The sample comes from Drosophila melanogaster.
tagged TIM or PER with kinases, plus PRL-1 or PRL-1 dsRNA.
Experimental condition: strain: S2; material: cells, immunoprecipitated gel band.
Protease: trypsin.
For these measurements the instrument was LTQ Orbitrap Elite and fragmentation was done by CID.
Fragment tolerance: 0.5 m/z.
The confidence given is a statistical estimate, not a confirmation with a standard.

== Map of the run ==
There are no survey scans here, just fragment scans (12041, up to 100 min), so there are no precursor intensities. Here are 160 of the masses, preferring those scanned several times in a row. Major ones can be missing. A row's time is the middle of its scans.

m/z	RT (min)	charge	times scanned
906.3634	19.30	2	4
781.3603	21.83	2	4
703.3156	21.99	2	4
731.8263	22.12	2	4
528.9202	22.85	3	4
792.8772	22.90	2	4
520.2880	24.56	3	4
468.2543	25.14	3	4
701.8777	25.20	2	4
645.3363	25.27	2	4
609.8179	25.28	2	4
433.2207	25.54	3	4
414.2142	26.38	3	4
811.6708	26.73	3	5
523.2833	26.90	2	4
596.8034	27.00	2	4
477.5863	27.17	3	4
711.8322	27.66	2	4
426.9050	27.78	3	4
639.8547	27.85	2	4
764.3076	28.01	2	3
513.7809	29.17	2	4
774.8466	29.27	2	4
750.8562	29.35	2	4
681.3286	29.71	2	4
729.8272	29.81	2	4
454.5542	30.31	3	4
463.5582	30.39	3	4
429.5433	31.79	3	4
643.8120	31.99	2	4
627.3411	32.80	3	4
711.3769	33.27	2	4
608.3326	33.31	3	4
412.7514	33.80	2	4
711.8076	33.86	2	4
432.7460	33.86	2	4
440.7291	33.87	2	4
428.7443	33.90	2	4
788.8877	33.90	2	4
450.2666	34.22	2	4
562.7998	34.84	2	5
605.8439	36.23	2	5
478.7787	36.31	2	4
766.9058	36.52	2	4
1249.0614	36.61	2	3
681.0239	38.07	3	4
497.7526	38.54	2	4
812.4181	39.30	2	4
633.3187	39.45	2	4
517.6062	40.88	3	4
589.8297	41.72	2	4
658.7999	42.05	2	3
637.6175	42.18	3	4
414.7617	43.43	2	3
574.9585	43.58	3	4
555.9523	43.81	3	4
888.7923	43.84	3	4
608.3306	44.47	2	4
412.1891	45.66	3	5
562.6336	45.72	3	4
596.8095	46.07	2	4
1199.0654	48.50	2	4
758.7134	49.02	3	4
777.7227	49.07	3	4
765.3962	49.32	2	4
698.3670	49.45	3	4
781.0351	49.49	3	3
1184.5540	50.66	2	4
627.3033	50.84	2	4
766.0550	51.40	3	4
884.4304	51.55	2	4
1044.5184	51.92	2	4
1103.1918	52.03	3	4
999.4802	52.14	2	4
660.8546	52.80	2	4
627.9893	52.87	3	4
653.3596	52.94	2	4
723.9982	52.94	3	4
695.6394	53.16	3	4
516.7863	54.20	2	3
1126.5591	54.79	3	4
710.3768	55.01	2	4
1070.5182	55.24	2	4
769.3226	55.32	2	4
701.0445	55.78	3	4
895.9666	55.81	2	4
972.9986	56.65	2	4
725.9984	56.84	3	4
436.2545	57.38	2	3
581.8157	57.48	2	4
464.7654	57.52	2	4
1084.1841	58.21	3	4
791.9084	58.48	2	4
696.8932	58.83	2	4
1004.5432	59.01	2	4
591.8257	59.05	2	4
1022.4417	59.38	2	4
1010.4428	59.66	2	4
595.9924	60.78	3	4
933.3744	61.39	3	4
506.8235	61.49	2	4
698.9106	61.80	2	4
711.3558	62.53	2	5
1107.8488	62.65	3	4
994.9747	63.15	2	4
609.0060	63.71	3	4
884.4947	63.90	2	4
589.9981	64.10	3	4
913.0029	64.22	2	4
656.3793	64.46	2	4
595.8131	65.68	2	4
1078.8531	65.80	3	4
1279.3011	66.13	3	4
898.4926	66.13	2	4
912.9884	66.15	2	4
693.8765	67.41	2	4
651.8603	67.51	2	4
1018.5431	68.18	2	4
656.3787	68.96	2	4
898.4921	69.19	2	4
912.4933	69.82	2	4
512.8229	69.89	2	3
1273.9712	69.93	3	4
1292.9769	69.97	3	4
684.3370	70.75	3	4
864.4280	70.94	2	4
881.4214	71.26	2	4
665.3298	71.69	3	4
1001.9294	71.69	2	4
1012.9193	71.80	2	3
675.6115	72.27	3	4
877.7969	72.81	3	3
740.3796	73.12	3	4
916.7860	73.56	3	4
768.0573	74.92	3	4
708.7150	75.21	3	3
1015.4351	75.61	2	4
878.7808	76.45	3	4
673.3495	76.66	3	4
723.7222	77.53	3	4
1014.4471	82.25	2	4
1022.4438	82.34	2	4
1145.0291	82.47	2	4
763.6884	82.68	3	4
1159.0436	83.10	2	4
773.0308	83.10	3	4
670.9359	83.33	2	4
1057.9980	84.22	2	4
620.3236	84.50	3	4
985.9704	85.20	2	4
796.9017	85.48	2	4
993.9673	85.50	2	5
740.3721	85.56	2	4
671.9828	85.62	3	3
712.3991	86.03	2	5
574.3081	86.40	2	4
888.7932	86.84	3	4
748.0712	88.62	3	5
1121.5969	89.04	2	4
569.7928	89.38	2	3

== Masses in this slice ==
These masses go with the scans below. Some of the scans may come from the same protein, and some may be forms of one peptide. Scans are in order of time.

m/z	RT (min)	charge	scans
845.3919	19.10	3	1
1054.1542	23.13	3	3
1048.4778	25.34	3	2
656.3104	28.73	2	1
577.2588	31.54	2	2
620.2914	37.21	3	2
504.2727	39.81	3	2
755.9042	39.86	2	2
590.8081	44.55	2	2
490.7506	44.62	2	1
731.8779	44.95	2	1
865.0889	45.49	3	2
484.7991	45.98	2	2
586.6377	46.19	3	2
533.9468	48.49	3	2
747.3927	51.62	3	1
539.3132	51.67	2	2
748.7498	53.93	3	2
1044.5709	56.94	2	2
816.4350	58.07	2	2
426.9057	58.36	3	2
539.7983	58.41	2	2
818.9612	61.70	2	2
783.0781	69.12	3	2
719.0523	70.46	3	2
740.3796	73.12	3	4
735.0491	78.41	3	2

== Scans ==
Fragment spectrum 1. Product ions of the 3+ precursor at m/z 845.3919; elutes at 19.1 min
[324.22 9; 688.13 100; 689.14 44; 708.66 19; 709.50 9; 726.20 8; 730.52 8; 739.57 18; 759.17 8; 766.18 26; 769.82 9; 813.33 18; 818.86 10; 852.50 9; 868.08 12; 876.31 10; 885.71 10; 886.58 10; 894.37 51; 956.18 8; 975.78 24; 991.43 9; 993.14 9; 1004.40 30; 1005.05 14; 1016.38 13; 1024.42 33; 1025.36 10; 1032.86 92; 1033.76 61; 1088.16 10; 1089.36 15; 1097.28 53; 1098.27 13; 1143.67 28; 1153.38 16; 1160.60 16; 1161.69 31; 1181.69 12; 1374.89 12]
Assignments: 739.57 (y7); 1374.89 (y13); 688.13 (y13²⁺); 766.18 (y14²⁺ +R); 894.37 (y16²⁺ +QQ); 975.78 (y17²⁺ +Y); 1032.86 (y19²⁺ +GG); 1097.28 (y20²⁺ +E); 876.31 (b8); 1160.60 (b10 +QR); 1024.42 (b19²⁺); 324.22 (b3-H2O); 730.52 (b7-H2O); 1004.40 (y18²⁺ or b9); 1088.16 (b20²⁺ or y20-H2O²⁺)
Peptide: [Formyl]-QGQEGGYQQRPPGQQQGGHQQGR
Assignment confidence: low, 40%
Runners-up: none of these (low, 60%)
From: Protein argonaute-2 (AGO2, Q9VUQ5), if the peptide is right

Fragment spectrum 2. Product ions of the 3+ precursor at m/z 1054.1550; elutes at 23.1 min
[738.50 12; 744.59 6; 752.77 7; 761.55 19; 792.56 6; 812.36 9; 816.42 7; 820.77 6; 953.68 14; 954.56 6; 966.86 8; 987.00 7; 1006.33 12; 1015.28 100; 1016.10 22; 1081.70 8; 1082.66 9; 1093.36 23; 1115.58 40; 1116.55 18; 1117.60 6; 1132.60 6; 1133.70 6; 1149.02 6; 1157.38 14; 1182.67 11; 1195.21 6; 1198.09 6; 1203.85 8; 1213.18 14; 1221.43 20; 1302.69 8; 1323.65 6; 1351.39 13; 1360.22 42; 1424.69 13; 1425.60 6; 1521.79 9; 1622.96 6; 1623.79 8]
Assignments: 738.50 (y6); 953.68 (y8 +SQ); 1081.70 (y9 +Q); 1182.67 (y10 +T); 1424.69 (y12 +NQ); 1521.79 (y13 +P); 761.55 (y13²⁺); 966.86 (y17²⁺); 1015.28 (y18²⁺ +P); 1093.36 (y19²⁺ +R); 1157.38 (y20²⁺ +Q); 1221.43 (y21²⁺ +Q); 1302.69 (y22²⁺ +Y); 1132.60 (b10); 820.77 (b15²⁺); 1115.58 (b10-NH3); 954.56 (y8 M+1); 1116.55 (b10-NH3 M+1); 1425.60 (y12 M+1)
Peptide: QGQEGGYQQRPPGQQPNQTQSQGQYQSR
Assignment confidence: high, 90%
From: Protein argonaute-2 (AGO2, Q9VUQ5)

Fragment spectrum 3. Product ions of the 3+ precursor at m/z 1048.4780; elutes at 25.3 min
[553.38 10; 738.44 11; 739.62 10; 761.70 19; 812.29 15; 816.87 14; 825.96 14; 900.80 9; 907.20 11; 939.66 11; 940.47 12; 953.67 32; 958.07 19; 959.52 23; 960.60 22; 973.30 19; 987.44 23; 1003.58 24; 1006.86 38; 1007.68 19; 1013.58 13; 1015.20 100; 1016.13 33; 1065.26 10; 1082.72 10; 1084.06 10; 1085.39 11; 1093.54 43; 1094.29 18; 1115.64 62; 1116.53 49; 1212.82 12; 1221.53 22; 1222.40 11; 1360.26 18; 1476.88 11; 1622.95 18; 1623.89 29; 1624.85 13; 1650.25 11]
Against scan 2, the neutral mass is about 17.03 Da lighter. Shared peaks include scan 2's y6, y8, y13²⁺, y18²⁺ and y21²⁺. Moved by the same mass, divided by the ion's charge: that scan's b10 to 1115.64, b15²⁺ to 812.29.
Assignments: 553.38 (y4); 738.44 (y6 +GQ); 953.67 (y8 +SQ); 761.70 (y13²⁺); 1015.20 (y18²⁺); 1221.53 (y21²⁺ +QQR); 907.20 (y24³⁺ +GGY); 959.52 (b9); 1115.64 (b10 +R); 1622.95 (b15); 812.29 (b15²⁺); 1116.53 (b10 M+1)
Peptide: [Gln->pyro-Glu]-QGQEGGYQQRPPGQQPNQTQSQGQYQSR
Assignment confidence: high, 90%
From: Protein argonaute-2 (AGO2, Q9VUQ5)

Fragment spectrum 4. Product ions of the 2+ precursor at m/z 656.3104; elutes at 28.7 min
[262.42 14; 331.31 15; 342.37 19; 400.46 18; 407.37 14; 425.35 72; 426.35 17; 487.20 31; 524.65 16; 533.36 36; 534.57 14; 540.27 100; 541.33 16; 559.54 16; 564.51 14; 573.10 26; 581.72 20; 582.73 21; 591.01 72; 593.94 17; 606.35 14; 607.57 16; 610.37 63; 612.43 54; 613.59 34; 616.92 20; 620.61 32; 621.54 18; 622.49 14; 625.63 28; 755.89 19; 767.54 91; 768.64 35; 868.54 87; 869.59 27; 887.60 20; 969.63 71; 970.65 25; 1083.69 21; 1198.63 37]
Assignments: 262.42 (y2 +SR); 425.35 (y3 +Y); 540.27 (y4 +D); 767.54 (y6 +NL); 868.54 (y7 +T); 969.63 (y8 +T); 1083.69 (y9 +N); 1198.63 (y10 +N[Deamidated]); 887.60 (b8); 407.37 (y3-H2O); 541.33 (y4 M+1); 768.64 (y6 M+1); 869.59 (y7 M+1); 970.65 (y8 M+1)
Peptide: IN[Deamidated]NTTNLDYSR
Assignment confidence: high, 90%
Runners-up: INN[Deamidated]TTNLDYSR (very low, 10%)
The peaks do not settle the modification site.
From: Protein argonaute-2 (AGO2, Q9VUQ5)

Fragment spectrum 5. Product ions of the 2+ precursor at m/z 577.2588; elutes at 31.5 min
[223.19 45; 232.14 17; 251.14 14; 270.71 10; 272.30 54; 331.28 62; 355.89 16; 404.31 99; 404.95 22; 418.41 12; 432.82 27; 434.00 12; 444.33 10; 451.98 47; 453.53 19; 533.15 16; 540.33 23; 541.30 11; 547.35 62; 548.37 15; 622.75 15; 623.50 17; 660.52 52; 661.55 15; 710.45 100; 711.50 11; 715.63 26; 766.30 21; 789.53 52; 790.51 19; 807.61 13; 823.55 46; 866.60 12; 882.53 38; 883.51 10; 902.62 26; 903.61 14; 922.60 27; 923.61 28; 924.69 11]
Assignments: 272.30 (y2 +PR); 547.35 (y4 +C[Carbamidomethyl]D); 710.45 (y5 +Y); 355.89 (y5²⁺); 823.55 (y6 +L); 922.60 (y7 +V); 232.14 (b2 +C[Carbamidomethyl]A); 331.28 (b3 +V); 444.33 (b4 +L); 882.53 (b7 +YC[Carbamidomethyl]D); 548.37 (y4 M+1); 711.50 (y5 M+1); 883.51 (b7 M+1)
Peptide: C[Carbamidomethyl]AVLYC[Carbamidomethyl]DPR
Assignment confidence: very high, 99%
From: Protein argonaute-2 (AGO2, Q9VUQ5)

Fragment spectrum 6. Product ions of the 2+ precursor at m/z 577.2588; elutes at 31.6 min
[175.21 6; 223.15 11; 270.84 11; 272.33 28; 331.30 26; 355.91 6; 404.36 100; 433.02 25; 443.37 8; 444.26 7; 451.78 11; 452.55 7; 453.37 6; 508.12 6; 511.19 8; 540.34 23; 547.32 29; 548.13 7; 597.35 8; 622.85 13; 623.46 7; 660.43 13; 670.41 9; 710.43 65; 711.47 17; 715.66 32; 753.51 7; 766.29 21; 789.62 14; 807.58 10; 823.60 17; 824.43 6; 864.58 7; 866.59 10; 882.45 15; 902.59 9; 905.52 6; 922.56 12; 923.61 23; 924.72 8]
The same precursor as scan 5 and at about the same time. The peaks in common include that scan's b3, b7, y2, y4, y5, y5²⁺, y6 and y7.
Assignments: 175.21 (y1 +R); 272.33 (y2 +P); 547.32 (y4 +C[Carbamidomethyl]D); 710.43 (y5 +Y); 355.91 (y5²⁺); 823.60 (y6 +L); 922.56 (y7 +V); 331.30 (b3 +C[Carbamidomethyl]AV); 882.45 (b7); 905.52 (y7-NH3); 864.58 (b7-H2O); 548.13 (y4 M+1); 711.47 (y5 M+1); 824.43 (y6 M+1)
Peptide: C[Carbamidomethyl]AVLYC[Carbamidomethyl]DPR
Assignment confidence: very high, 99%
From: Protein argonaute-2 (AGO2, Q9VUQ5)

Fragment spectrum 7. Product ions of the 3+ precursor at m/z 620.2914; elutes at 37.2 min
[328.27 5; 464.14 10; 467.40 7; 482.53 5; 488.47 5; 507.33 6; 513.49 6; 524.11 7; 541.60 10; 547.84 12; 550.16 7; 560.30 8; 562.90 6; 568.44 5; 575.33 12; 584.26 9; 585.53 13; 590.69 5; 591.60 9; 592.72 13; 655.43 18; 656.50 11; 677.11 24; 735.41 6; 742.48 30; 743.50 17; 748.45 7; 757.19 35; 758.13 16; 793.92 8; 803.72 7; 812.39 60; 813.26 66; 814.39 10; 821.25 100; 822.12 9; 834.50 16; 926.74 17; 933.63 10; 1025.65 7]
Assignments: 655.43 (y5); 328.27 (y5²⁺); 742.48 (y6 +S); 813.26 (y7 +A); 926.74 (y8 +L); 464.14 (y8²⁺); 1025.65 (y9 +V); 513.49 (y9²⁺); 562.90 (y10²⁺ +V); 677.11 (y12²⁺ +VE); 757.19 (y13²⁺ +C[Carbamidomethyl]); 821.25 (y14²⁺ +Q); 547.84 (y14³⁺); 507.33 (b4); 735.41 (b6 +VE); 834.50 (b7 +V); 933.63 (b8 +V); 467.40 (b8²⁺); 524.11 (b9²⁺ +L); 743.50 (y6 M+1); 814.39 (y7 M+1)
Peptide: AM[Oxidation]QC[Carbamidomethyl]VEVVLASPC[Carbamidomethyl]HNK
Assignment confidence: very high, 99%
From: Protein argonaute-2 (AGO2, Q9VUQ5)

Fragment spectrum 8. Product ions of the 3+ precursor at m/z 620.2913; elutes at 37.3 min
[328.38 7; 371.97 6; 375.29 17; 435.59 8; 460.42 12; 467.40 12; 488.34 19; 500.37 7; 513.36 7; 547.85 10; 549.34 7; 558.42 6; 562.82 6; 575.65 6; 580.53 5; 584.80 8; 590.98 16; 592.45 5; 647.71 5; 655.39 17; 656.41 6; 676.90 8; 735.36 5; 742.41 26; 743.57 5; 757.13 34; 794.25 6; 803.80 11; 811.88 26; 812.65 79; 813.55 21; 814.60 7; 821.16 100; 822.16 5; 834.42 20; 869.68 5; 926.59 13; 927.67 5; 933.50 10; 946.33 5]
The same precursor as scan 7 and at about the same time. The peaks in common include that scan's y6, y8, y9²⁺, y10²⁺, y12²⁺, y13²⁺, y14²⁺ and y14³⁺.
Assignments: 558.42 (y4); 655.39 (y5 +P); 328.38 (y5²⁺); 742.41 (y6 +S); 926.59 (y8 +LA); 513.36 (y9²⁺ +V); 562.82 (y10²⁺ +V); 676.90 (y12²⁺ +VE); 757.13 (y13²⁺ +C[Carbamidomethyl]); 821.16 (y14²⁺ +Q); 547.85 (y14³⁺); 735.36 (b6); 834.42 (b7 +V); 933.50 (b8 +V); 467.40 (b8²⁺); 656.41 (y5 M+1); 743.57 (y6 M+1); 927.67 (y8 M+1)
Peptide: AM[Oxidation]QC[Carbamidomethyl]VEVVLASPC[Carbamidomethyl]HNK
Assignment confidence: very high, 99%
From: Protein argonaute-2 (AGO2, Q9VUQ5)

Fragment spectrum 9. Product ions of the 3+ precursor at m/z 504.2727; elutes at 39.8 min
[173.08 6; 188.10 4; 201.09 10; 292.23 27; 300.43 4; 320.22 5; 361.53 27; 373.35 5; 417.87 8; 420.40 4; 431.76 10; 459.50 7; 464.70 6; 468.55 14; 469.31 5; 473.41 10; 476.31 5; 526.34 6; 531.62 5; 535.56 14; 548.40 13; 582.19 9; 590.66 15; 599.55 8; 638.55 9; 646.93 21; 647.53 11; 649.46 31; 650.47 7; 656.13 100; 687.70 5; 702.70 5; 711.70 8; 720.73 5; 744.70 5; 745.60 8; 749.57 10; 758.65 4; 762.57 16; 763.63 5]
Assignments: 420.40 (y3 +C[Carbamidomethyl]IK); 548.40 (y4 +Q); 649.46 (y5 +T); 762.57 (y6 +L); 535.56 (y9²⁺ +HGI); 599.55 (y10²⁺ +Q); 656.13 (y11²⁺ +L); 720.73 (y12²⁺ +E); 201.09 (b2 +AE); 749.57 (b7); 590.66 (y10-H2O²⁺); 646.93 (y11-H2O²⁺); 711.70 (y12-H2O²⁺); 473.41 (b9-H2O²⁺); 650.47 (y5 M+1); 763.63 (y6 M+1)
Peptide: AELQHGILTQC[Carbamidomethyl]IK
Assignment confidence: very high, 99%
From: Protein argonaute-2 (AGO2, Q9VUQ5)

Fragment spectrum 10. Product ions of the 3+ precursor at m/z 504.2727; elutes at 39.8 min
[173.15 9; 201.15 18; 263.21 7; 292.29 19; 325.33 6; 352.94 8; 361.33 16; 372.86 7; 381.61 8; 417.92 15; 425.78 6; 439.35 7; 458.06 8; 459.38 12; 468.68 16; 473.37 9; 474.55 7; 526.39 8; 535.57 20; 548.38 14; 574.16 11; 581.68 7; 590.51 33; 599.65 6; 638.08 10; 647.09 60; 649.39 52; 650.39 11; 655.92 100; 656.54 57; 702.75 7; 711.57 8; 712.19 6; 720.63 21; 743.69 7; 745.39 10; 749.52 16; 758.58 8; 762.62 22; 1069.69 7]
Same precursor as scan 9 and at about the same time. The peaks in common include scan 9's b7, y4, y5, y6, y9²⁺, y10²⁺, y11²⁺ and y12²⁺.
Assignments: 548.38 (y4); 649.39 (y5 +T); 325.33 (y5²⁺); 762.62 (y6 +L); 1069.69 (y9 +HGI); 535.57 (y9²⁺); 599.65 (y10²⁺ +Q); 655.92 (y11²⁺ +L); 720.63 (y12²⁺ +E); 201.15 (b2 +AE); 749.52 (b7); 372.86 (y6-H2O²⁺); 458.06 (y8-H2O²⁺); 526.39 (y9-H2O²⁺); 590.51 (y10-H2O²⁺); 647.09 (y11-H2O²⁺); 711.57 (y12-H2O²⁺); 473.37 (b9-H2O²⁺); 173.15 (a2); 650.39 (y5 M+1)
Peptide: AELQHGILTQC[Carbamidomethyl]IK
Assignment confidence: very high, 99%
From: Protein argonaute-2 (AGO2, Q9VUQ5)

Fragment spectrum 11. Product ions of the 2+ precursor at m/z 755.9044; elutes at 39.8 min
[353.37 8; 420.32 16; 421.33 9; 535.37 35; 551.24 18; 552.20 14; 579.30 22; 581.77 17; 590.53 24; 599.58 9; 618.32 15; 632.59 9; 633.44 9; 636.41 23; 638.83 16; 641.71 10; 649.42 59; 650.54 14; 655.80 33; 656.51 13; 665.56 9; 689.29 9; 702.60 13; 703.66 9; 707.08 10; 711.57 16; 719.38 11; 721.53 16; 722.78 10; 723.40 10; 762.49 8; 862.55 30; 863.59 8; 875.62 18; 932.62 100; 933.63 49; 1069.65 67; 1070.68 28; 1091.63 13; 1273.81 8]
The same neutral mass as scan 9, in a different charge state and at about the same time. Recurring here: scan 9's y3, y5, y6, y9²⁺, y10²⁺ and y11²⁺.
Assignments: 420.32 (y3 +C[Carbamidomethyl]IK); 649.42 (y5 +TQ); 762.49 (y6 +L); 875.62 (y7 +I); 932.62 (y8 +G); 1069.65 (y9 +H); 535.37 (y9²⁺); 599.58 (y10²⁺ +Q); 655.80 (y11²⁺ +L); 579.30 (b5); 636.41 (b6 +G); 862.55 (b8 +IL); 1091.63 (b10 +TQ); 590.53 (y10-H2O²⁺); 711.57 (y12-H2O²⁺); 618.32 (b6-H2O); 721.53 (a7); 650.54 (y5 M+1); 863.59 (b8 M+1); 933.63 (y8 M+1); 1070.68 (y9 M+1)
Peptide: AELQHGILTQC[Carbamidomethyl]IK
Assignment confidence: very high, 99%
From: Protein argonaute-2 (AGO2, Q9VUQ5)

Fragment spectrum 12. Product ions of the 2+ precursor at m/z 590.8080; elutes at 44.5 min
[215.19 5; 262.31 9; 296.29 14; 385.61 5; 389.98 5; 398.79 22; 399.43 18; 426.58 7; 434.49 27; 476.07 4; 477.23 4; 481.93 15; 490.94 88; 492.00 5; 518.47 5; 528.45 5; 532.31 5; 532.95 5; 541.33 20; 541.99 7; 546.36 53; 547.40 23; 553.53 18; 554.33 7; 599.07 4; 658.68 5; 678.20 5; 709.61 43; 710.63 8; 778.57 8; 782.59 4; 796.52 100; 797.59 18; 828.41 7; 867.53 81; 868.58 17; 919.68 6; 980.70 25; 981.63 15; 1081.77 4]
Assignments: 262.31 (y2 +SR); 399.43 (y3 +H); 546.36 (y4 +F); 709.61 (y5 +Y); 796.52 (y6 +S); 398.79 (y6²⁺); 867.53 (y7 +A); 434.49 (y7²⁺); 980.70 (y8 +I); 490.94 (y8²⁺); 1081.77 (y9 +T); 541.33 (y9²⁺); 385.61 (b4); 782.59 (b7 +SYF); 919.68 (b8 +H); 528.45 (y4-H2O); 778.57 (y6-H2O); 389.98 (y6-H2O²⁺); 481.93 (y8-H2O²⁺); 296.29 (b3-H2O); 547.40 (y4 M+1); 710.63 (y5 M+1); 797.59 (y6 M+1); 868.58 (y7 M+1); 981.63 (y8 M+1)
Peptide: VTIASYFHSR
Assignment confidence: very high, 99%
From: Protein argonaute-2 (AGO2, Q9VUQ5)

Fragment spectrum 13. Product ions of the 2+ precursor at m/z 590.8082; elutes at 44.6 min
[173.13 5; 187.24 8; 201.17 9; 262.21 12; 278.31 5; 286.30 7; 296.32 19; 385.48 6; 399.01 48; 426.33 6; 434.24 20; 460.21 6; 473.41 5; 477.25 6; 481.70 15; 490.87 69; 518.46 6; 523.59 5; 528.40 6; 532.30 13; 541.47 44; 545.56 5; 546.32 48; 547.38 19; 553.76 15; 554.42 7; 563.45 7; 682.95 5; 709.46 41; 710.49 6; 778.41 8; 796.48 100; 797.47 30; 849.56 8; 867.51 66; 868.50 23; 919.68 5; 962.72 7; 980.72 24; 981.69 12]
The same precursor as scan 12 and at about the same time. The peaks in common include that scan's y5, y6, y6²⁺, y7, y7²⁺, y8, y8²⁺ and y9²⁺.
Assignments: 262.21 (y2 +SR); 546.32 (y4 +FH); 709.46 (y5 +Y); 796.48 (y6 +S); 399.01 (y6²⁺); 867.51 (y7 +A); 434.24 (y7²⁺); 980.72 (y8 +I); 490.87 (y8²⁺); 541.47 (y9²⁺ +T); 201.17 (b2 +VT); 385.48 (b4 +IA); 919.68 (b8); 528.40 (y4-H2O); 778.41 (y6-H2O); 849.56 (y7-H2O); 532.30 (y9-H2O²⁺); 296.32 (b3-H2O); 173.13 (a2); 286.30 (a3); 547.38 (y4 M+1); 710.49 (y5 M+1); 797.47 (y6 M+1); 868.50 (y7 M+1); 981.69 (y8 M+1)
Peptide: VTIASYFHSR
Assignment confidence: very high, 99%
From: Protein argonaute-2 (AGO2, Q9VUQ5)

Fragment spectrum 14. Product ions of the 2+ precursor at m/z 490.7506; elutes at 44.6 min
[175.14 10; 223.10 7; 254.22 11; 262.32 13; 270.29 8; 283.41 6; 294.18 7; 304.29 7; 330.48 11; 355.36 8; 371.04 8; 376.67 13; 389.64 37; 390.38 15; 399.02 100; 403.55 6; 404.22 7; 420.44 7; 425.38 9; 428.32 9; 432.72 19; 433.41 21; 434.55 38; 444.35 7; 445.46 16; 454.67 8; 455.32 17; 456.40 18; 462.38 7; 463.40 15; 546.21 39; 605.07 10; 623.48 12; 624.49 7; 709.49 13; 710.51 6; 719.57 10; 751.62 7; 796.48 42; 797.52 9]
Relative to scan 12, this peptide measures about 200.11 Da lighter. The peaks in common include scan 12's y2, y4, y5, y6 and y7²⁺. Moved by the same mass: that scan's b8 to 719.57 (b6 here).
Assignments: 175.14 (y1 +R); 262.32 (y2 +S); 546.21 (y4 +FH); 709.49 (y5 +Y); 355.36 (y5²⁺); 796.48 (y6 +S); 434.55 (y7²⁺ +A); 719.57 (b6); 254.22 (b3-H2O); 399.02 (y6²⁺ or y3); 710.51 (y5 M+1); 797.52 (y6 M+1)
Peptide: IASYFHSR
Assignment confidence: very high, 99%
From: Protein argonaute-2 (AGO2, Q9VUQ5)

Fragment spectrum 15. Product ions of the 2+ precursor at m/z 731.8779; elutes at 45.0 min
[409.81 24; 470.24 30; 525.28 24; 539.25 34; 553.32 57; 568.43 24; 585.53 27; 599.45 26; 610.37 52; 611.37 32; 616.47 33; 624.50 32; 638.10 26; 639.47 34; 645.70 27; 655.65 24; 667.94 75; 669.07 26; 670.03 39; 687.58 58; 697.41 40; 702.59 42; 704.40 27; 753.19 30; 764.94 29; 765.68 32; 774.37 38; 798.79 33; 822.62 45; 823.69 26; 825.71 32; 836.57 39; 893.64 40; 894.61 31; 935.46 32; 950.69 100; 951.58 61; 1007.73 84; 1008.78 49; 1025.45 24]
Assignments: nothing assigned
Peptide: unassigned

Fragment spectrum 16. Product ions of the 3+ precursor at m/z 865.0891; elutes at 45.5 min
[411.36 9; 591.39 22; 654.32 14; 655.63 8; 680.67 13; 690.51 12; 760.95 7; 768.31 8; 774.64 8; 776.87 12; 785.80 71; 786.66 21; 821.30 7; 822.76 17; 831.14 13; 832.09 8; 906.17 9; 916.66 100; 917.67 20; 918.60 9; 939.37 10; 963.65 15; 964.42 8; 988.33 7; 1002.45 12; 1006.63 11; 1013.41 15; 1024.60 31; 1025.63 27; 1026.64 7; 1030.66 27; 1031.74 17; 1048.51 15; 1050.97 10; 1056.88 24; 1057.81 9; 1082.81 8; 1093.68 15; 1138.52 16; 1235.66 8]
Assignments: 591.39 (y5); 690.51 (y6 +V); 916.66 (y8 +PE); 1030.66 (y9 +N); 680.67 (y12²⁺ +NSQ); 785.80 (y14²⁺ +PL); 906.17 (y16²⁺ +KL); 963.65 (y17²⁺ +D); 1013.41 (y18²⁺ +V); 1056.88 (y19²⁺ +S); 1138.52 (y20²⁺ +Y); 1024.60 (b9); 1002.45 (b18²⁺); 1006.63 (b9-H2O); 917.67 (y8 M+1); 1031.74 (y9 M+1)
Peptide: ASC[Carbamidomethyl]YSVDKLPLNSQNPEVTVTDR
Assignment confidence: very high, 99%
From: Protein argonaute-2 (AGO2, Q9VUQ5)

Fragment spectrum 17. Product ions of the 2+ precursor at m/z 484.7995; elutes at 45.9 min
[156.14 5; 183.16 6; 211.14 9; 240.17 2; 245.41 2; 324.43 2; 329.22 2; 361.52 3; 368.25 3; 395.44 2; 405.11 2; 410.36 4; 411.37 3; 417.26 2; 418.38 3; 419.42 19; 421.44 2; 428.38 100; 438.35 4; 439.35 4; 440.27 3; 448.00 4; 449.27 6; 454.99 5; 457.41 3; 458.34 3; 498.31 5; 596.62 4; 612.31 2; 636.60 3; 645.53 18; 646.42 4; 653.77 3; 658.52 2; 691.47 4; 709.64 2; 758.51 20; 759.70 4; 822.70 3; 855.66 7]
Assignments: 361.52 (y3 +TLK); 498.31 (y4 +H); 645.53 (y5 +F); 758.51 (y6 +L); 855.66 (y7 +P); 428.38 (y7²⁺); 211.14 (b2 +LP); 324.43 (b3 +L); 709.64 (b6 +FHT); 822.70 (b7 +L); 419.42 (y7-H2O²⁺); 691.47 (b6-H2O); 183.16 (a2); 646.42 (y5 M+1); 759.70 (y6 M+1)
Peptide: LPLFHTLK
Assignment confidence: very high, 99%
From: Cyclin-dependent kinase 12 (Cdk12, Q9VP22)

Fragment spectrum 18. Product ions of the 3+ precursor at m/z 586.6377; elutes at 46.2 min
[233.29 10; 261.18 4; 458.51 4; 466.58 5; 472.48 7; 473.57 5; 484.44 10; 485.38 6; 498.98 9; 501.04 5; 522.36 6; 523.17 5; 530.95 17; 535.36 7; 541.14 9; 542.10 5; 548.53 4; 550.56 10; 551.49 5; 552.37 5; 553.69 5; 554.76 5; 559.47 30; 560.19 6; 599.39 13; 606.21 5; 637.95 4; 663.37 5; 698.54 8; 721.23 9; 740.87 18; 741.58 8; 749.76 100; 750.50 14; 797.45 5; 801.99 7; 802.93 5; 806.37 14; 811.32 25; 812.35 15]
Assignments: 484.44 (y4); 599.39 (y5 +D); 698.54 (y6 +V); 663.37 (y11²⁺); 721.23 (y12²⁺ +D); 749.76 (y13²⁺ +G); 261.18 (b2 +M[Oxidation]L); 530.95 (b9²⁺); 637.95 (b11²⁺ +VD); 233.29 (a2); 806.37 (y14²⁺ or b14²⁺)
Peptide: M[Oxidation]LGDRPFLNVDISHK
Assignment confidence: very high, 99%
From: Protein argonaute-2 (AGO2, Q9VUQ5)

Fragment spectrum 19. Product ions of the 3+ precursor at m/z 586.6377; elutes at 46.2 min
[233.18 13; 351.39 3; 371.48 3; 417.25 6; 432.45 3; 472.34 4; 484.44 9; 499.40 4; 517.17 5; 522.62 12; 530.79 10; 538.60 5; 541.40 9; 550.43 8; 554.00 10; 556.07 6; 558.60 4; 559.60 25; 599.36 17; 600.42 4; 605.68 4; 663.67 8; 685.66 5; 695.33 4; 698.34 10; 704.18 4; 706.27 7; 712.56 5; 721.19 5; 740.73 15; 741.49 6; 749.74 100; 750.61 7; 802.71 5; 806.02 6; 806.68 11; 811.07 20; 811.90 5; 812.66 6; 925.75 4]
Same precursor as scan 18 and at about the same time. Recurring here: that scan's b9²⁺, y4, y5, y6, y11²⁺, y12²⁺ and y13²⁺.
Assignments: 371.48 (y3 +SHK); 484.44 (y4 +I); 599.36 (y5 +D); 698.34 (y6 +V); 812.66 (y7 +N); 925.75 (y8 +L); 663.67 (y11²⁺ +RPF); 721.19 (y12²⁺ +D); 749.74 (y13²⁺ +G); 806.02 (y14²⁺ +L); 417.25 (b7²⁺); 530.79 (b9²⁺ +LN); 806.68 (b14²⁺); 740.73 (y13-H2O²⁺); 233.18 (a2); 600.42 (y5 M+1)
Peptide: M[Oxidation]LGDRPFLNVDISHK
Assignment confidence: very high, 99%
From: Protein argonaute-2 (AGO2, Q9VUQ5)

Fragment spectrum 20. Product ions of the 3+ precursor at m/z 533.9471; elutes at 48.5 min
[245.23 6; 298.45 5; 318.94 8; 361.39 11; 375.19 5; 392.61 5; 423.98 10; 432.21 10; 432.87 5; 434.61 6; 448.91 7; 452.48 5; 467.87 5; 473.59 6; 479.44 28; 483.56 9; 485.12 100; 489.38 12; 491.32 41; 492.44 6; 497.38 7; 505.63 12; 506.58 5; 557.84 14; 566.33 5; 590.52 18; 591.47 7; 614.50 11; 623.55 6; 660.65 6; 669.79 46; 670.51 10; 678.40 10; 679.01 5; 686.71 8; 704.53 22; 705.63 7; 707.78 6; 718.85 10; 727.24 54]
Assignments: 491.32 (y5); 590.52 (y6 +V); 704.53 (y7 +N); 489.38 (y9²⁺ +C[Carbamidomethyl]L); 557.84 (y10²⁺ +H); 614.50 (y11²⁺ +L); 678.40 (y12²⁺ +Q); 727.24 (y13²⁺ +P); 485.12 (y13³⁺); 245.23 (b2 +FP); 623.55 (b5 +QLH); 448.91 (b7²⁺ +C[Carbamidomethyl]L); 492.44 (y5 M+1); 591.47 (y6 M+1); 705.63 (y7 M+1)
Peptide: FPQLHC[Carbamidomethyl]LNVGSSIK
Assignment confidence: very high, 99%
From: Protein argonaute-2 (AGO2, Q9VUQ5)

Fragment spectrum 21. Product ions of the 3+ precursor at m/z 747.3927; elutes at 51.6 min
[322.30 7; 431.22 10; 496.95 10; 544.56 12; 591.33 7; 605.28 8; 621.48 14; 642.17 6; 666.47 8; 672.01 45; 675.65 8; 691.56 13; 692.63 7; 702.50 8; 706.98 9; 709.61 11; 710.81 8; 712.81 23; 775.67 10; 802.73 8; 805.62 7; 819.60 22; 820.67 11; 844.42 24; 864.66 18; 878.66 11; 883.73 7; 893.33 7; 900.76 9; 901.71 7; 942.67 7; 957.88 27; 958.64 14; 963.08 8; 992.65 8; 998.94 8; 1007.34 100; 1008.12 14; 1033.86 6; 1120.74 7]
Assignments: 322.30 (y2 +FR); 621.48 (y5 +AVE); 864.66 (y7 +QD); 992.65 (y8 +K); 496.95 (y8²⁺); 605.28 (y10²⁺ +TD); 775.67 (y13²⁺ +EIV); 844.42 (y14²⁺ +H); 900.76 (y15²⁺ +L); 957.88 (y16²⁺ +N); 1007.34 (y17²⁺ +V); 672.01 (y17³⁺); 709.61 (y18³⁺ +I); 691.56 (b6); 1033.86 (b18²⁺); 692.63 (b6 M+1)
Peptide: NIVNLHEIVTDKQDAVEFR
Assignment confidence: very high, 99%
From: Cyclin-dependent kinase 12 (Cdk12, Q9VP22)

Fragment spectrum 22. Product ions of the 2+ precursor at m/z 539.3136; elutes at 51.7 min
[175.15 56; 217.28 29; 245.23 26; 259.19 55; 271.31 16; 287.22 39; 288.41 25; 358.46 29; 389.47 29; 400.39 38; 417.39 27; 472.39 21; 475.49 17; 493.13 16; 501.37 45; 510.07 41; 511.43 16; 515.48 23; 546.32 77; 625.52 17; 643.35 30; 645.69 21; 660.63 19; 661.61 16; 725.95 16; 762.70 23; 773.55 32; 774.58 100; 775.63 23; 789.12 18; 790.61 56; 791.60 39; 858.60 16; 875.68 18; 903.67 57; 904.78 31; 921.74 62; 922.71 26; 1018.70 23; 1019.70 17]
Assignments: 175.15 (y1 +R); 774.58 (y6); 921.74 (y7 +F); 417.39 (b3 +RFL); 546.32 (b4 +E); 643.35 (b5 +P); 790.61 (b6 +F); 903.67 (b7 +L); 271.31 (y2-NH3); 515.48 (y4-NH3); 287.22 (b2-NH3); 400.39 (b3-NH3); 625.52 (b5-H2O); 773.55 (b6-NH3); 389.47 (a3); 875.68 (a7); 775.63 (y6 M+1); 904.78 (b7 M+1); 922.71 (y7 M+1)
Peptide: RFLEPFLR
Assignment confidence: very high, 99%
From: Protein argonaute-2 (AGO2, Q9VUQ5)

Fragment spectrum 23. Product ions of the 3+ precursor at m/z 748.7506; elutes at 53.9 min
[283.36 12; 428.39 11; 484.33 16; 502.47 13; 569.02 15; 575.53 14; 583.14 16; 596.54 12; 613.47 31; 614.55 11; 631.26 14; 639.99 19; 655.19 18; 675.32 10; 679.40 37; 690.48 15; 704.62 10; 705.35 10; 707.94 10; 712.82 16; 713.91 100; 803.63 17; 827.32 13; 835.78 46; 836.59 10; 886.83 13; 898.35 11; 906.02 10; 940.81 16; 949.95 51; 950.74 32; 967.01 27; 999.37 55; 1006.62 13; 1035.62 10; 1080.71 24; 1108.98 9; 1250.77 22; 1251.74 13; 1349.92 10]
Assignments: 575.53 (y5); 690.48 (y6 +D); 803.63 (y7 +L); 1080.71 (y9 +NY); 1250.77 (y11 +GI); 1349.92 (y12 +V); 675.32 (y12²⁺); 428.39 (b4); 613.47 (b6 +GK); 583.14 (b12²⁺); 639.99 (b13²⁺ +N); 835.78 (b16²⁺ +YLD); 949.95 (b18²⁺ +LD); 596.54 (b6-NH3); 940.81 (b18-H2O²⁺); 614.55 (b6 M+1); 1251.74 (y11 M+1)
Peptide: RGTIGKPGQVGINYLDLDLSK
Assignment confidence: very high, 99%
From: Protein argonaute-2 (AGO2, Q9VUQ5)

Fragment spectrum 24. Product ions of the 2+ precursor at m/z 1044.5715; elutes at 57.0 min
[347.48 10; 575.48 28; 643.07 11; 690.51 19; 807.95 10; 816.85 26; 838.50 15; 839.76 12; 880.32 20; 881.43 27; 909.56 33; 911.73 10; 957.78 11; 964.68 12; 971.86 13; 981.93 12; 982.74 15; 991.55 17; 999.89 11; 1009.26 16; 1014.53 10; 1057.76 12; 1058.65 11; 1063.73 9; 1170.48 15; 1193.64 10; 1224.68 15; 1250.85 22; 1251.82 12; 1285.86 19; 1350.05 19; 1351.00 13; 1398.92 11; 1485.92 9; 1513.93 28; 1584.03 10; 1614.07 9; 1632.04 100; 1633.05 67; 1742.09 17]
Relative to scan 23, this peptide measures about 156.10 Da lighter. Recurring here: scan 23's y5, y6, y11 and y12.
Assignments: 347.48 (y3 +LSK); 575.48 (y5 +LD); 690.51 (y6 +D); 1250.85 (y11); 1350.05 (y12 +V); 1632.04 (y15 +PGQ); 816.85 (y15²⁺); 838.50 (b9); 1285.86 (b13); 1398.92 (b14 +L); 1513.93 (b15 +D); 1742.09 (b17 +LD); 971.86 (b19²⁺ +LS); 1063.73 (y9-NH3); 1614.07 (y15-H2O); 1485.92 (a15); 1251.82 (y11 M+1); 1351.00 (y12 M+1); 1633.05 (y15 M+1)
Peptide: GTIGKPGQVGINYLDLDLSK
Assignment confidence: very high, 99%
From: Protein argonaute-2 (AGO2, Q9VUQ5)

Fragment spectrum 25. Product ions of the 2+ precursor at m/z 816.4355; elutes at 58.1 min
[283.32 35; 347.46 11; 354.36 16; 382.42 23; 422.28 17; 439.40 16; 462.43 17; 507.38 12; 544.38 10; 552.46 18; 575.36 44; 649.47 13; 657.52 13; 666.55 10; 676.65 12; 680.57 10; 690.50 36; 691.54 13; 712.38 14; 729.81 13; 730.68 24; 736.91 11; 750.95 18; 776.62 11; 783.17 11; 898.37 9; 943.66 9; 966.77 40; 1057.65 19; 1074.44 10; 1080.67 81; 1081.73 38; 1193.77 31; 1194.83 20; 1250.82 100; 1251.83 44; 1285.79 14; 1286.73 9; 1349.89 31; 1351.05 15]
Against scan 24, the neutral mass is about 456.27 Da lighter. The peaks in common include that scan's y3, y5, y6, y11 and y12. Moved by the same mass: scan 24's b9 to 382.42 (b4 here), b15 to 1057.65 (b10 here), b17 to 1285.79 (b12 here).
Assignments: 347.46 (y3 +LSK); 462.43 (y4 +D); 575.36 (y5 +L); 690.50 (y6 +D); 966.77 (y8 +YL); 1080.67 (y9 +N); 1193.77 (y10 +I); 1250.82 (y11 +G); 1349.89 (y12 +V); 283.32 (b3 +PGQ); 382.42 (b4 +V); 439.40 (b5 +G); 552.46 (b6 +I); 666.55 (b7 +N); 1057.65 (b10 +YLD); 1285.79 (b12 +LD); 730.68 (y13-H2O²⁺); 422.28 (b5-NH3); 649.47 (b7-NH3); 354.36 (a4); 691.54 (y6 M+1); 1081.73 (y9 M+1); 1194.83 (y10 M+1); 1251.83 (y11 M+1); 1286.73 (b12 M+1); 1351.05 (y12 M+1)
Peptide: PGQVGINYLDLDLSK
Assignment confidence: very high, 99%
From: Protein argonaute-2 (AGO2, Q9VUQ5)

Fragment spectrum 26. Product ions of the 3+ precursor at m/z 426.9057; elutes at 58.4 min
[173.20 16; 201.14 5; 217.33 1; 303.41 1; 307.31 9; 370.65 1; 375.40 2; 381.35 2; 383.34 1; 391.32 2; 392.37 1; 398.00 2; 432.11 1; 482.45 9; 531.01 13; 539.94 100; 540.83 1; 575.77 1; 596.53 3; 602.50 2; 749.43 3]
Assignments: 749.43 (y6); 375.40 (y6²⁺); 482.45 (y8²⁺ +TI); 539.94 (y9²⁺ +D); 596.53 (y10²⁺ +L); 398.00 (y10³⁺); 201.14 (b2 +SL); 173.20 (a2); 531.01 (y9-H2O²⁺ or y4)
Peptide: SLDTIFADLKR
Assignment confidence: very high, 99%
From: Protein argonaute-2 (AGO2, Q9VUQ5)

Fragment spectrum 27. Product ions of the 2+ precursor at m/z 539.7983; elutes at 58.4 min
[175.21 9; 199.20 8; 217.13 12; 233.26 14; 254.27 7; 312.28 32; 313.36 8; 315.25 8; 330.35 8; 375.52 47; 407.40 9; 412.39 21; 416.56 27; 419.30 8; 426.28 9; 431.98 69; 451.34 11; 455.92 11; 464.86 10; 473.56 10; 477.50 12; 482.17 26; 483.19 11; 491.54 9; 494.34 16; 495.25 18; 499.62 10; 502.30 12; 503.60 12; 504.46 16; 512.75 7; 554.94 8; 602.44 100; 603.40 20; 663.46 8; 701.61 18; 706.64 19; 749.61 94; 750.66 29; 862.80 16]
Assignments: 175.21 (y1 +R); 416.56 (y3 +LK); 602.44 (y5 +AD); 749.61 (y6 +F); 375.52 (y6²⁺); 862.80 (y7 +I); 431.98 (y7²⁺); 217.13 (b2 +DT); 330.35 (b3 +I); 477.50 (b4 +F); 663.46 (b6 +AD); 199.20 (b2-H2O); 312.28 (b3-H2O); 603.40 (y5 M+1); 750.66 (y6 M+1)
Peptide: DTIFADLKR
Assignment confidence: very high, 99%
From: Protein argonaute-2 (AGO2, Q9VUQ5)

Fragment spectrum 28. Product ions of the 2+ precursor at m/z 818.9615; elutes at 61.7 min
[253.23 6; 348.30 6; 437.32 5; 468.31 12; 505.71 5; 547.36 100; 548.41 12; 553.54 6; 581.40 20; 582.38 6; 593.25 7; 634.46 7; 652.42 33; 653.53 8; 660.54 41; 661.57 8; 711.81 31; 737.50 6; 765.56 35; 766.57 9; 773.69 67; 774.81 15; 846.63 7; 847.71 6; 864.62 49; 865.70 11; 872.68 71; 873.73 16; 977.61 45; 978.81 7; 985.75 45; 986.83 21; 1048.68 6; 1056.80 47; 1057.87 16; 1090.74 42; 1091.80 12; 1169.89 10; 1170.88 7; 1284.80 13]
Assignments: 547.36 (y4); 660.54 (y5 +I); 773.69 (y6 +I); 872.68 (y7 +V); 985.75 (y8 +I); 1056.80 (y9 +A); 1169.89 (y10 +L); 1284.80 (y11 +D); 711.81 (y12²⁺ +H); 468.31 (b4); 581.40 (b5 +L); 652.42 (b6 +A); 765.56 (b7 +I); 864.62 (b8 +V); 977.61 (b9 +I); 1090.74 (b10 +I); 634.46 (b6-H2O); 846.63 (b8-H2O); 553.54 (a5); 737.50 (a7); 548.41 (y4 M+1); 582.38 (b5 M+1); 653.53 (b6 M+1); 661.57 (y5 M+1); 766.57 (b7 M+1); 774.81 (y6 M+1); 865.70 (b8 M+1); 873.73 (y7 M+1); 978.81 (b9 M+1); 986.83 (y8 M+1); 1057.87 (y9 M+1); 1091.80 (b10 M+1)
Peptide: SQHDLAIVIIPQFR
Assignment confidence: very high, 99%
From: Protein argonaute-2 (AGO2, Q9VUQ5)

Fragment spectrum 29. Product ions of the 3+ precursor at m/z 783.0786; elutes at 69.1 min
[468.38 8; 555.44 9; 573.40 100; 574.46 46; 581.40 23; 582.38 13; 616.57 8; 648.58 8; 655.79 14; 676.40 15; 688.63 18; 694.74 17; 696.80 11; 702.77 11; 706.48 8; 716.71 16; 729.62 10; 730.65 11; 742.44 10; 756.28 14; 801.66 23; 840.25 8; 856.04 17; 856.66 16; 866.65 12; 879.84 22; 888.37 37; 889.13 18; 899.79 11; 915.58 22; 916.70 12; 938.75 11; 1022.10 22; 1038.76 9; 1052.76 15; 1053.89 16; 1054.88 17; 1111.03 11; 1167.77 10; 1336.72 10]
Assignments: 573.40 (y5); 688.63 (y6 +D); 801.66 (y7 +L); 915.58 (y8 +N); 1052.76 (y9 +H); 866.65 (y14²⁺); 1053.89 (y17²⁺ +M[Oxidation]NL); 616.57 (b5); 729.62 (b6 +L); 1167.77 (b9 +QYF); 648.58 (b10²⁺ +Q); 888.37 (b14²⁺); 555.44 (y5-H2O); 574.46 (y5 M+1); 916.70 (y8 M+1)
Peptide: KIM[Oxidation]NLLQYFQHNLDPTISR
Assignment confidence: very high, 99%
From: Protein argonaute-2 (AGO2, Q9VUQ5)

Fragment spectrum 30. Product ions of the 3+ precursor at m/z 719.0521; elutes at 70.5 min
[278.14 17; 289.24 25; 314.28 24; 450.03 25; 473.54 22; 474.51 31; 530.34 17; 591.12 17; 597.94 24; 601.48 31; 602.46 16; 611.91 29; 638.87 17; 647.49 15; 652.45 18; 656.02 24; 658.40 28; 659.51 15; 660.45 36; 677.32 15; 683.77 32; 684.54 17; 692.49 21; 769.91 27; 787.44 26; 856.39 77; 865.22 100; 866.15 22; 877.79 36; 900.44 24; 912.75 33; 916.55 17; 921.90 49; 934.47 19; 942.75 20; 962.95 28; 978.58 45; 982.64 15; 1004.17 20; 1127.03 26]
Assignments: 289.24 (y2 +NR); 601.48 (y5 +QAL); 658.40 (y6 +G); 787.44 (y7 +E); 916.55 (y8 +E); 638.87 (y11²⁺ +C[Carbamidomethyl]SI); 865.22 (y15²⁺); 921.90 (y16²⁺ +L); 314.28 (b3 +SIL); 877.79 (b16²⁺); 934.47 (b17²⁺ +L); 602.46 (y5 M+1); 659.51 (y6 M+1)
Peptide: SILLPIELC[Carbamidomethyl]SIEEGQALNR
Assignment confidence: very high, 99%
From: Protein argonaute-2 (AGO2, Q9VUQ5)

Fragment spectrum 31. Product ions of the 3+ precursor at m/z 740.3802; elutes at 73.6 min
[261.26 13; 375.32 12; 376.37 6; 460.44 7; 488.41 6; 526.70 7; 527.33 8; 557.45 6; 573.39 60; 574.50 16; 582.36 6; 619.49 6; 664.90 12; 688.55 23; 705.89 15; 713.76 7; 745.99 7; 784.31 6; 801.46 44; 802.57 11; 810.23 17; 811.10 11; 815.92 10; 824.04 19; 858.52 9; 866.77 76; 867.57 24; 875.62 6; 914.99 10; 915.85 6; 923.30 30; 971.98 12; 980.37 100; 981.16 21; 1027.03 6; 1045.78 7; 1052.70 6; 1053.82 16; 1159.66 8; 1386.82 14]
Relative to scan 29, the neutral mass is about 128.10 Da lighter. Shared peaks include that scan's y5, y6, y7, y9, y14²⁺ and y17²⁺. Shifted by that mass, divided by the ion's charge: that scan's b5 to 488.41 (b4 here), b14²⁺ to 824.04 (b13²⁺ here).
Assignments: 573.39 (y5); 688.55 (y6 +D); 801.46 (y7 +L); 1052.70 (y9 +HN); 526.70 (y9²⁺); 745.99 (y12²⁺ +YFQ); 810.23 (y13²⁺ +Q); 866.77 (y14²⁺ +L); 980.37 (y16²⁺ +NL); 1053.82 (y17²⁺ +M[Oxidation]); 261.26 (b2 +IM[Oxidation]); 488.41 (b4 +NL); 824.04 (b13²⁺); 875.62 (b7-NH3); 460.44 (a4); 375.32 (y3 or b3); 923.30 (y15²⁺ or b15²⁺); 574.50 (y5 M+1); 802.57 (y7 M+1)
Peptide: IM[Oxidation]NLLQYFQHNLDPTISR
Assignment confidence: very high, 99%
From: Protein argonaute-2 (AGO2, Q9VUQ5)

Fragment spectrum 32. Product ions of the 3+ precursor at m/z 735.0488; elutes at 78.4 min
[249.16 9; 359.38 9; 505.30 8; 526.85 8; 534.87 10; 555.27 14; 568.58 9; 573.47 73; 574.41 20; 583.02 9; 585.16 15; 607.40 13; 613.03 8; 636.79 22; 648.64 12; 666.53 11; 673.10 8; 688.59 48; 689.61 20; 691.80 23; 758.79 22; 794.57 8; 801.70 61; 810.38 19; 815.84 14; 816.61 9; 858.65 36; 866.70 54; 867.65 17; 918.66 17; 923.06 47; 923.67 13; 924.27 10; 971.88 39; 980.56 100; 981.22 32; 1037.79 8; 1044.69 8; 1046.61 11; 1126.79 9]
Compared with scan 31, the neutral mass is about 15.99 Da lighter. Recurring here: that scan's y5, y6, y7, y9²⁺, y13²⁺ and y14²⁺.
Assignments: 573.47 (y5); 688.59 (y6 +D); 801.70 (y7 +L); 526.85 (y9²⁺ +HN); 810.38 (y13²⁺); 866.70 (y14²⁺ +L); 923.06 (y15²⁺ +L); 359.38 (b3 +IMN); 758.79 (b12²⁺); 971.88 (b16²⁺); 858.65 (b7-H2O); 574.41 (y5 M+1); 689.61 (y6 M+1)
Peptide: IMNLLQYFQHNLDPTISR
Assignment confidence: high, 90%
From: Protein argonaute-2 (AGO2, Q9VUQ5)

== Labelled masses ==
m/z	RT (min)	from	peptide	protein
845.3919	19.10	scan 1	[Formyl]-QGQEGGYQQRPPGQQQGGHQQGR (only a guess)	AGO2, if the peptide is right
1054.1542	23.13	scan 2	QGQEGGYQQRPPGQQPNQTQSQGQYQSR	AGO2
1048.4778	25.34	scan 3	[Gln->pyro-Glu]-QGQEGGYQQRPPGQQPNQTQSQGQYQSR	AGO2
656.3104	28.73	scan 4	IN[Deamidated]NTTNLDYSR (site uncertain)	AGO2
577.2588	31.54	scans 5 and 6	C[Carbamidomethyl]AVLYC[Carbamidomethyl]DPR	AGO2
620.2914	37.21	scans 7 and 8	AM[Oxidation]QC[Carbamidomethyl]VEVVLASPC[Carbamidomethyl]HNK	AGO2
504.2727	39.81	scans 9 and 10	AELQHGILTQC[Carbamidomethyl]IK	AGO2
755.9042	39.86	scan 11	AELQHGILTQC[Carbamidomethyl]IK	AGO2
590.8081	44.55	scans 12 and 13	VTIASYFHSR	AGO2
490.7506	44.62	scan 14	IASYFHSR	AGO2
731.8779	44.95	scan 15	unassigned	-
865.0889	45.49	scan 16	ASC[Carbamidomethyl]YSVDKLPLNSQNPEVTVTDR	AGO2
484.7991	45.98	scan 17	LPLFHTLK	Cdk12
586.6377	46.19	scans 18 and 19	M[Oxidation]LGDRPFLNVDISHK	AGO2
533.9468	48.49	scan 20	FPQLHC[Carbamidomethyl]LNVGSSIK	AGO2
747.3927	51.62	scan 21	NIVNLHEIVTDKQDAVEFR	Cdk12
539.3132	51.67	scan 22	RFLEPFLR	AGO2
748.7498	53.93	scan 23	RGTIGKPGQVGINYLDLDLSK	AGO2
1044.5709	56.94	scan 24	GTIGKPGQVGINYLDLDLSK	AGO2
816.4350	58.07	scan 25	PGQVGINYLDLDLSK	AGO2
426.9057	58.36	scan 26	SLDTIFADLKR	AGO2
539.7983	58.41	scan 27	DTIFADLKR	AGO2
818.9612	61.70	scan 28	SQHDLAIVIIPQFR	AGO2
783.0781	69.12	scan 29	KIM[Oxidation]NLLQYFQHNLDPTISR	AGO2
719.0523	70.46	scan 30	SILLPIELC[Carbamidomethyl]SIEEGQALNR	AGO2
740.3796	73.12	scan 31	IM[Oxidation]NLLQYFQHNLDPTISR	AGO2
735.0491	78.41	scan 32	IMNLLQYFQHNLDPTISR	AGO2

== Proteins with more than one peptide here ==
- Scans 2, 3, 4, 5, 6, 7, 8, 9, 10, 11, 12, 13, 14, 16, 18, 19, 20, 22, 23, 24, 25, 26, 27, 28, 29, 30, 31 and 32: 20 peptides of Protein argonaute-2 (AGO2, Q9VUQ5). These scans cover residues 357-384, 407-427, 471-493, 532-547, 582-596, 617-635, 676-685, 691-723, 747-765, 819-827, 870-894 and 904-916 of its 1214 residues. Scan 1 may belong here too.
- Scans 17 and 21: 2 peptides of Cyclin-dependent kinase 12 (Cdk12, Q9VP22). These scans cover residues 862-880 and 1044-1051 of its 1157 residues.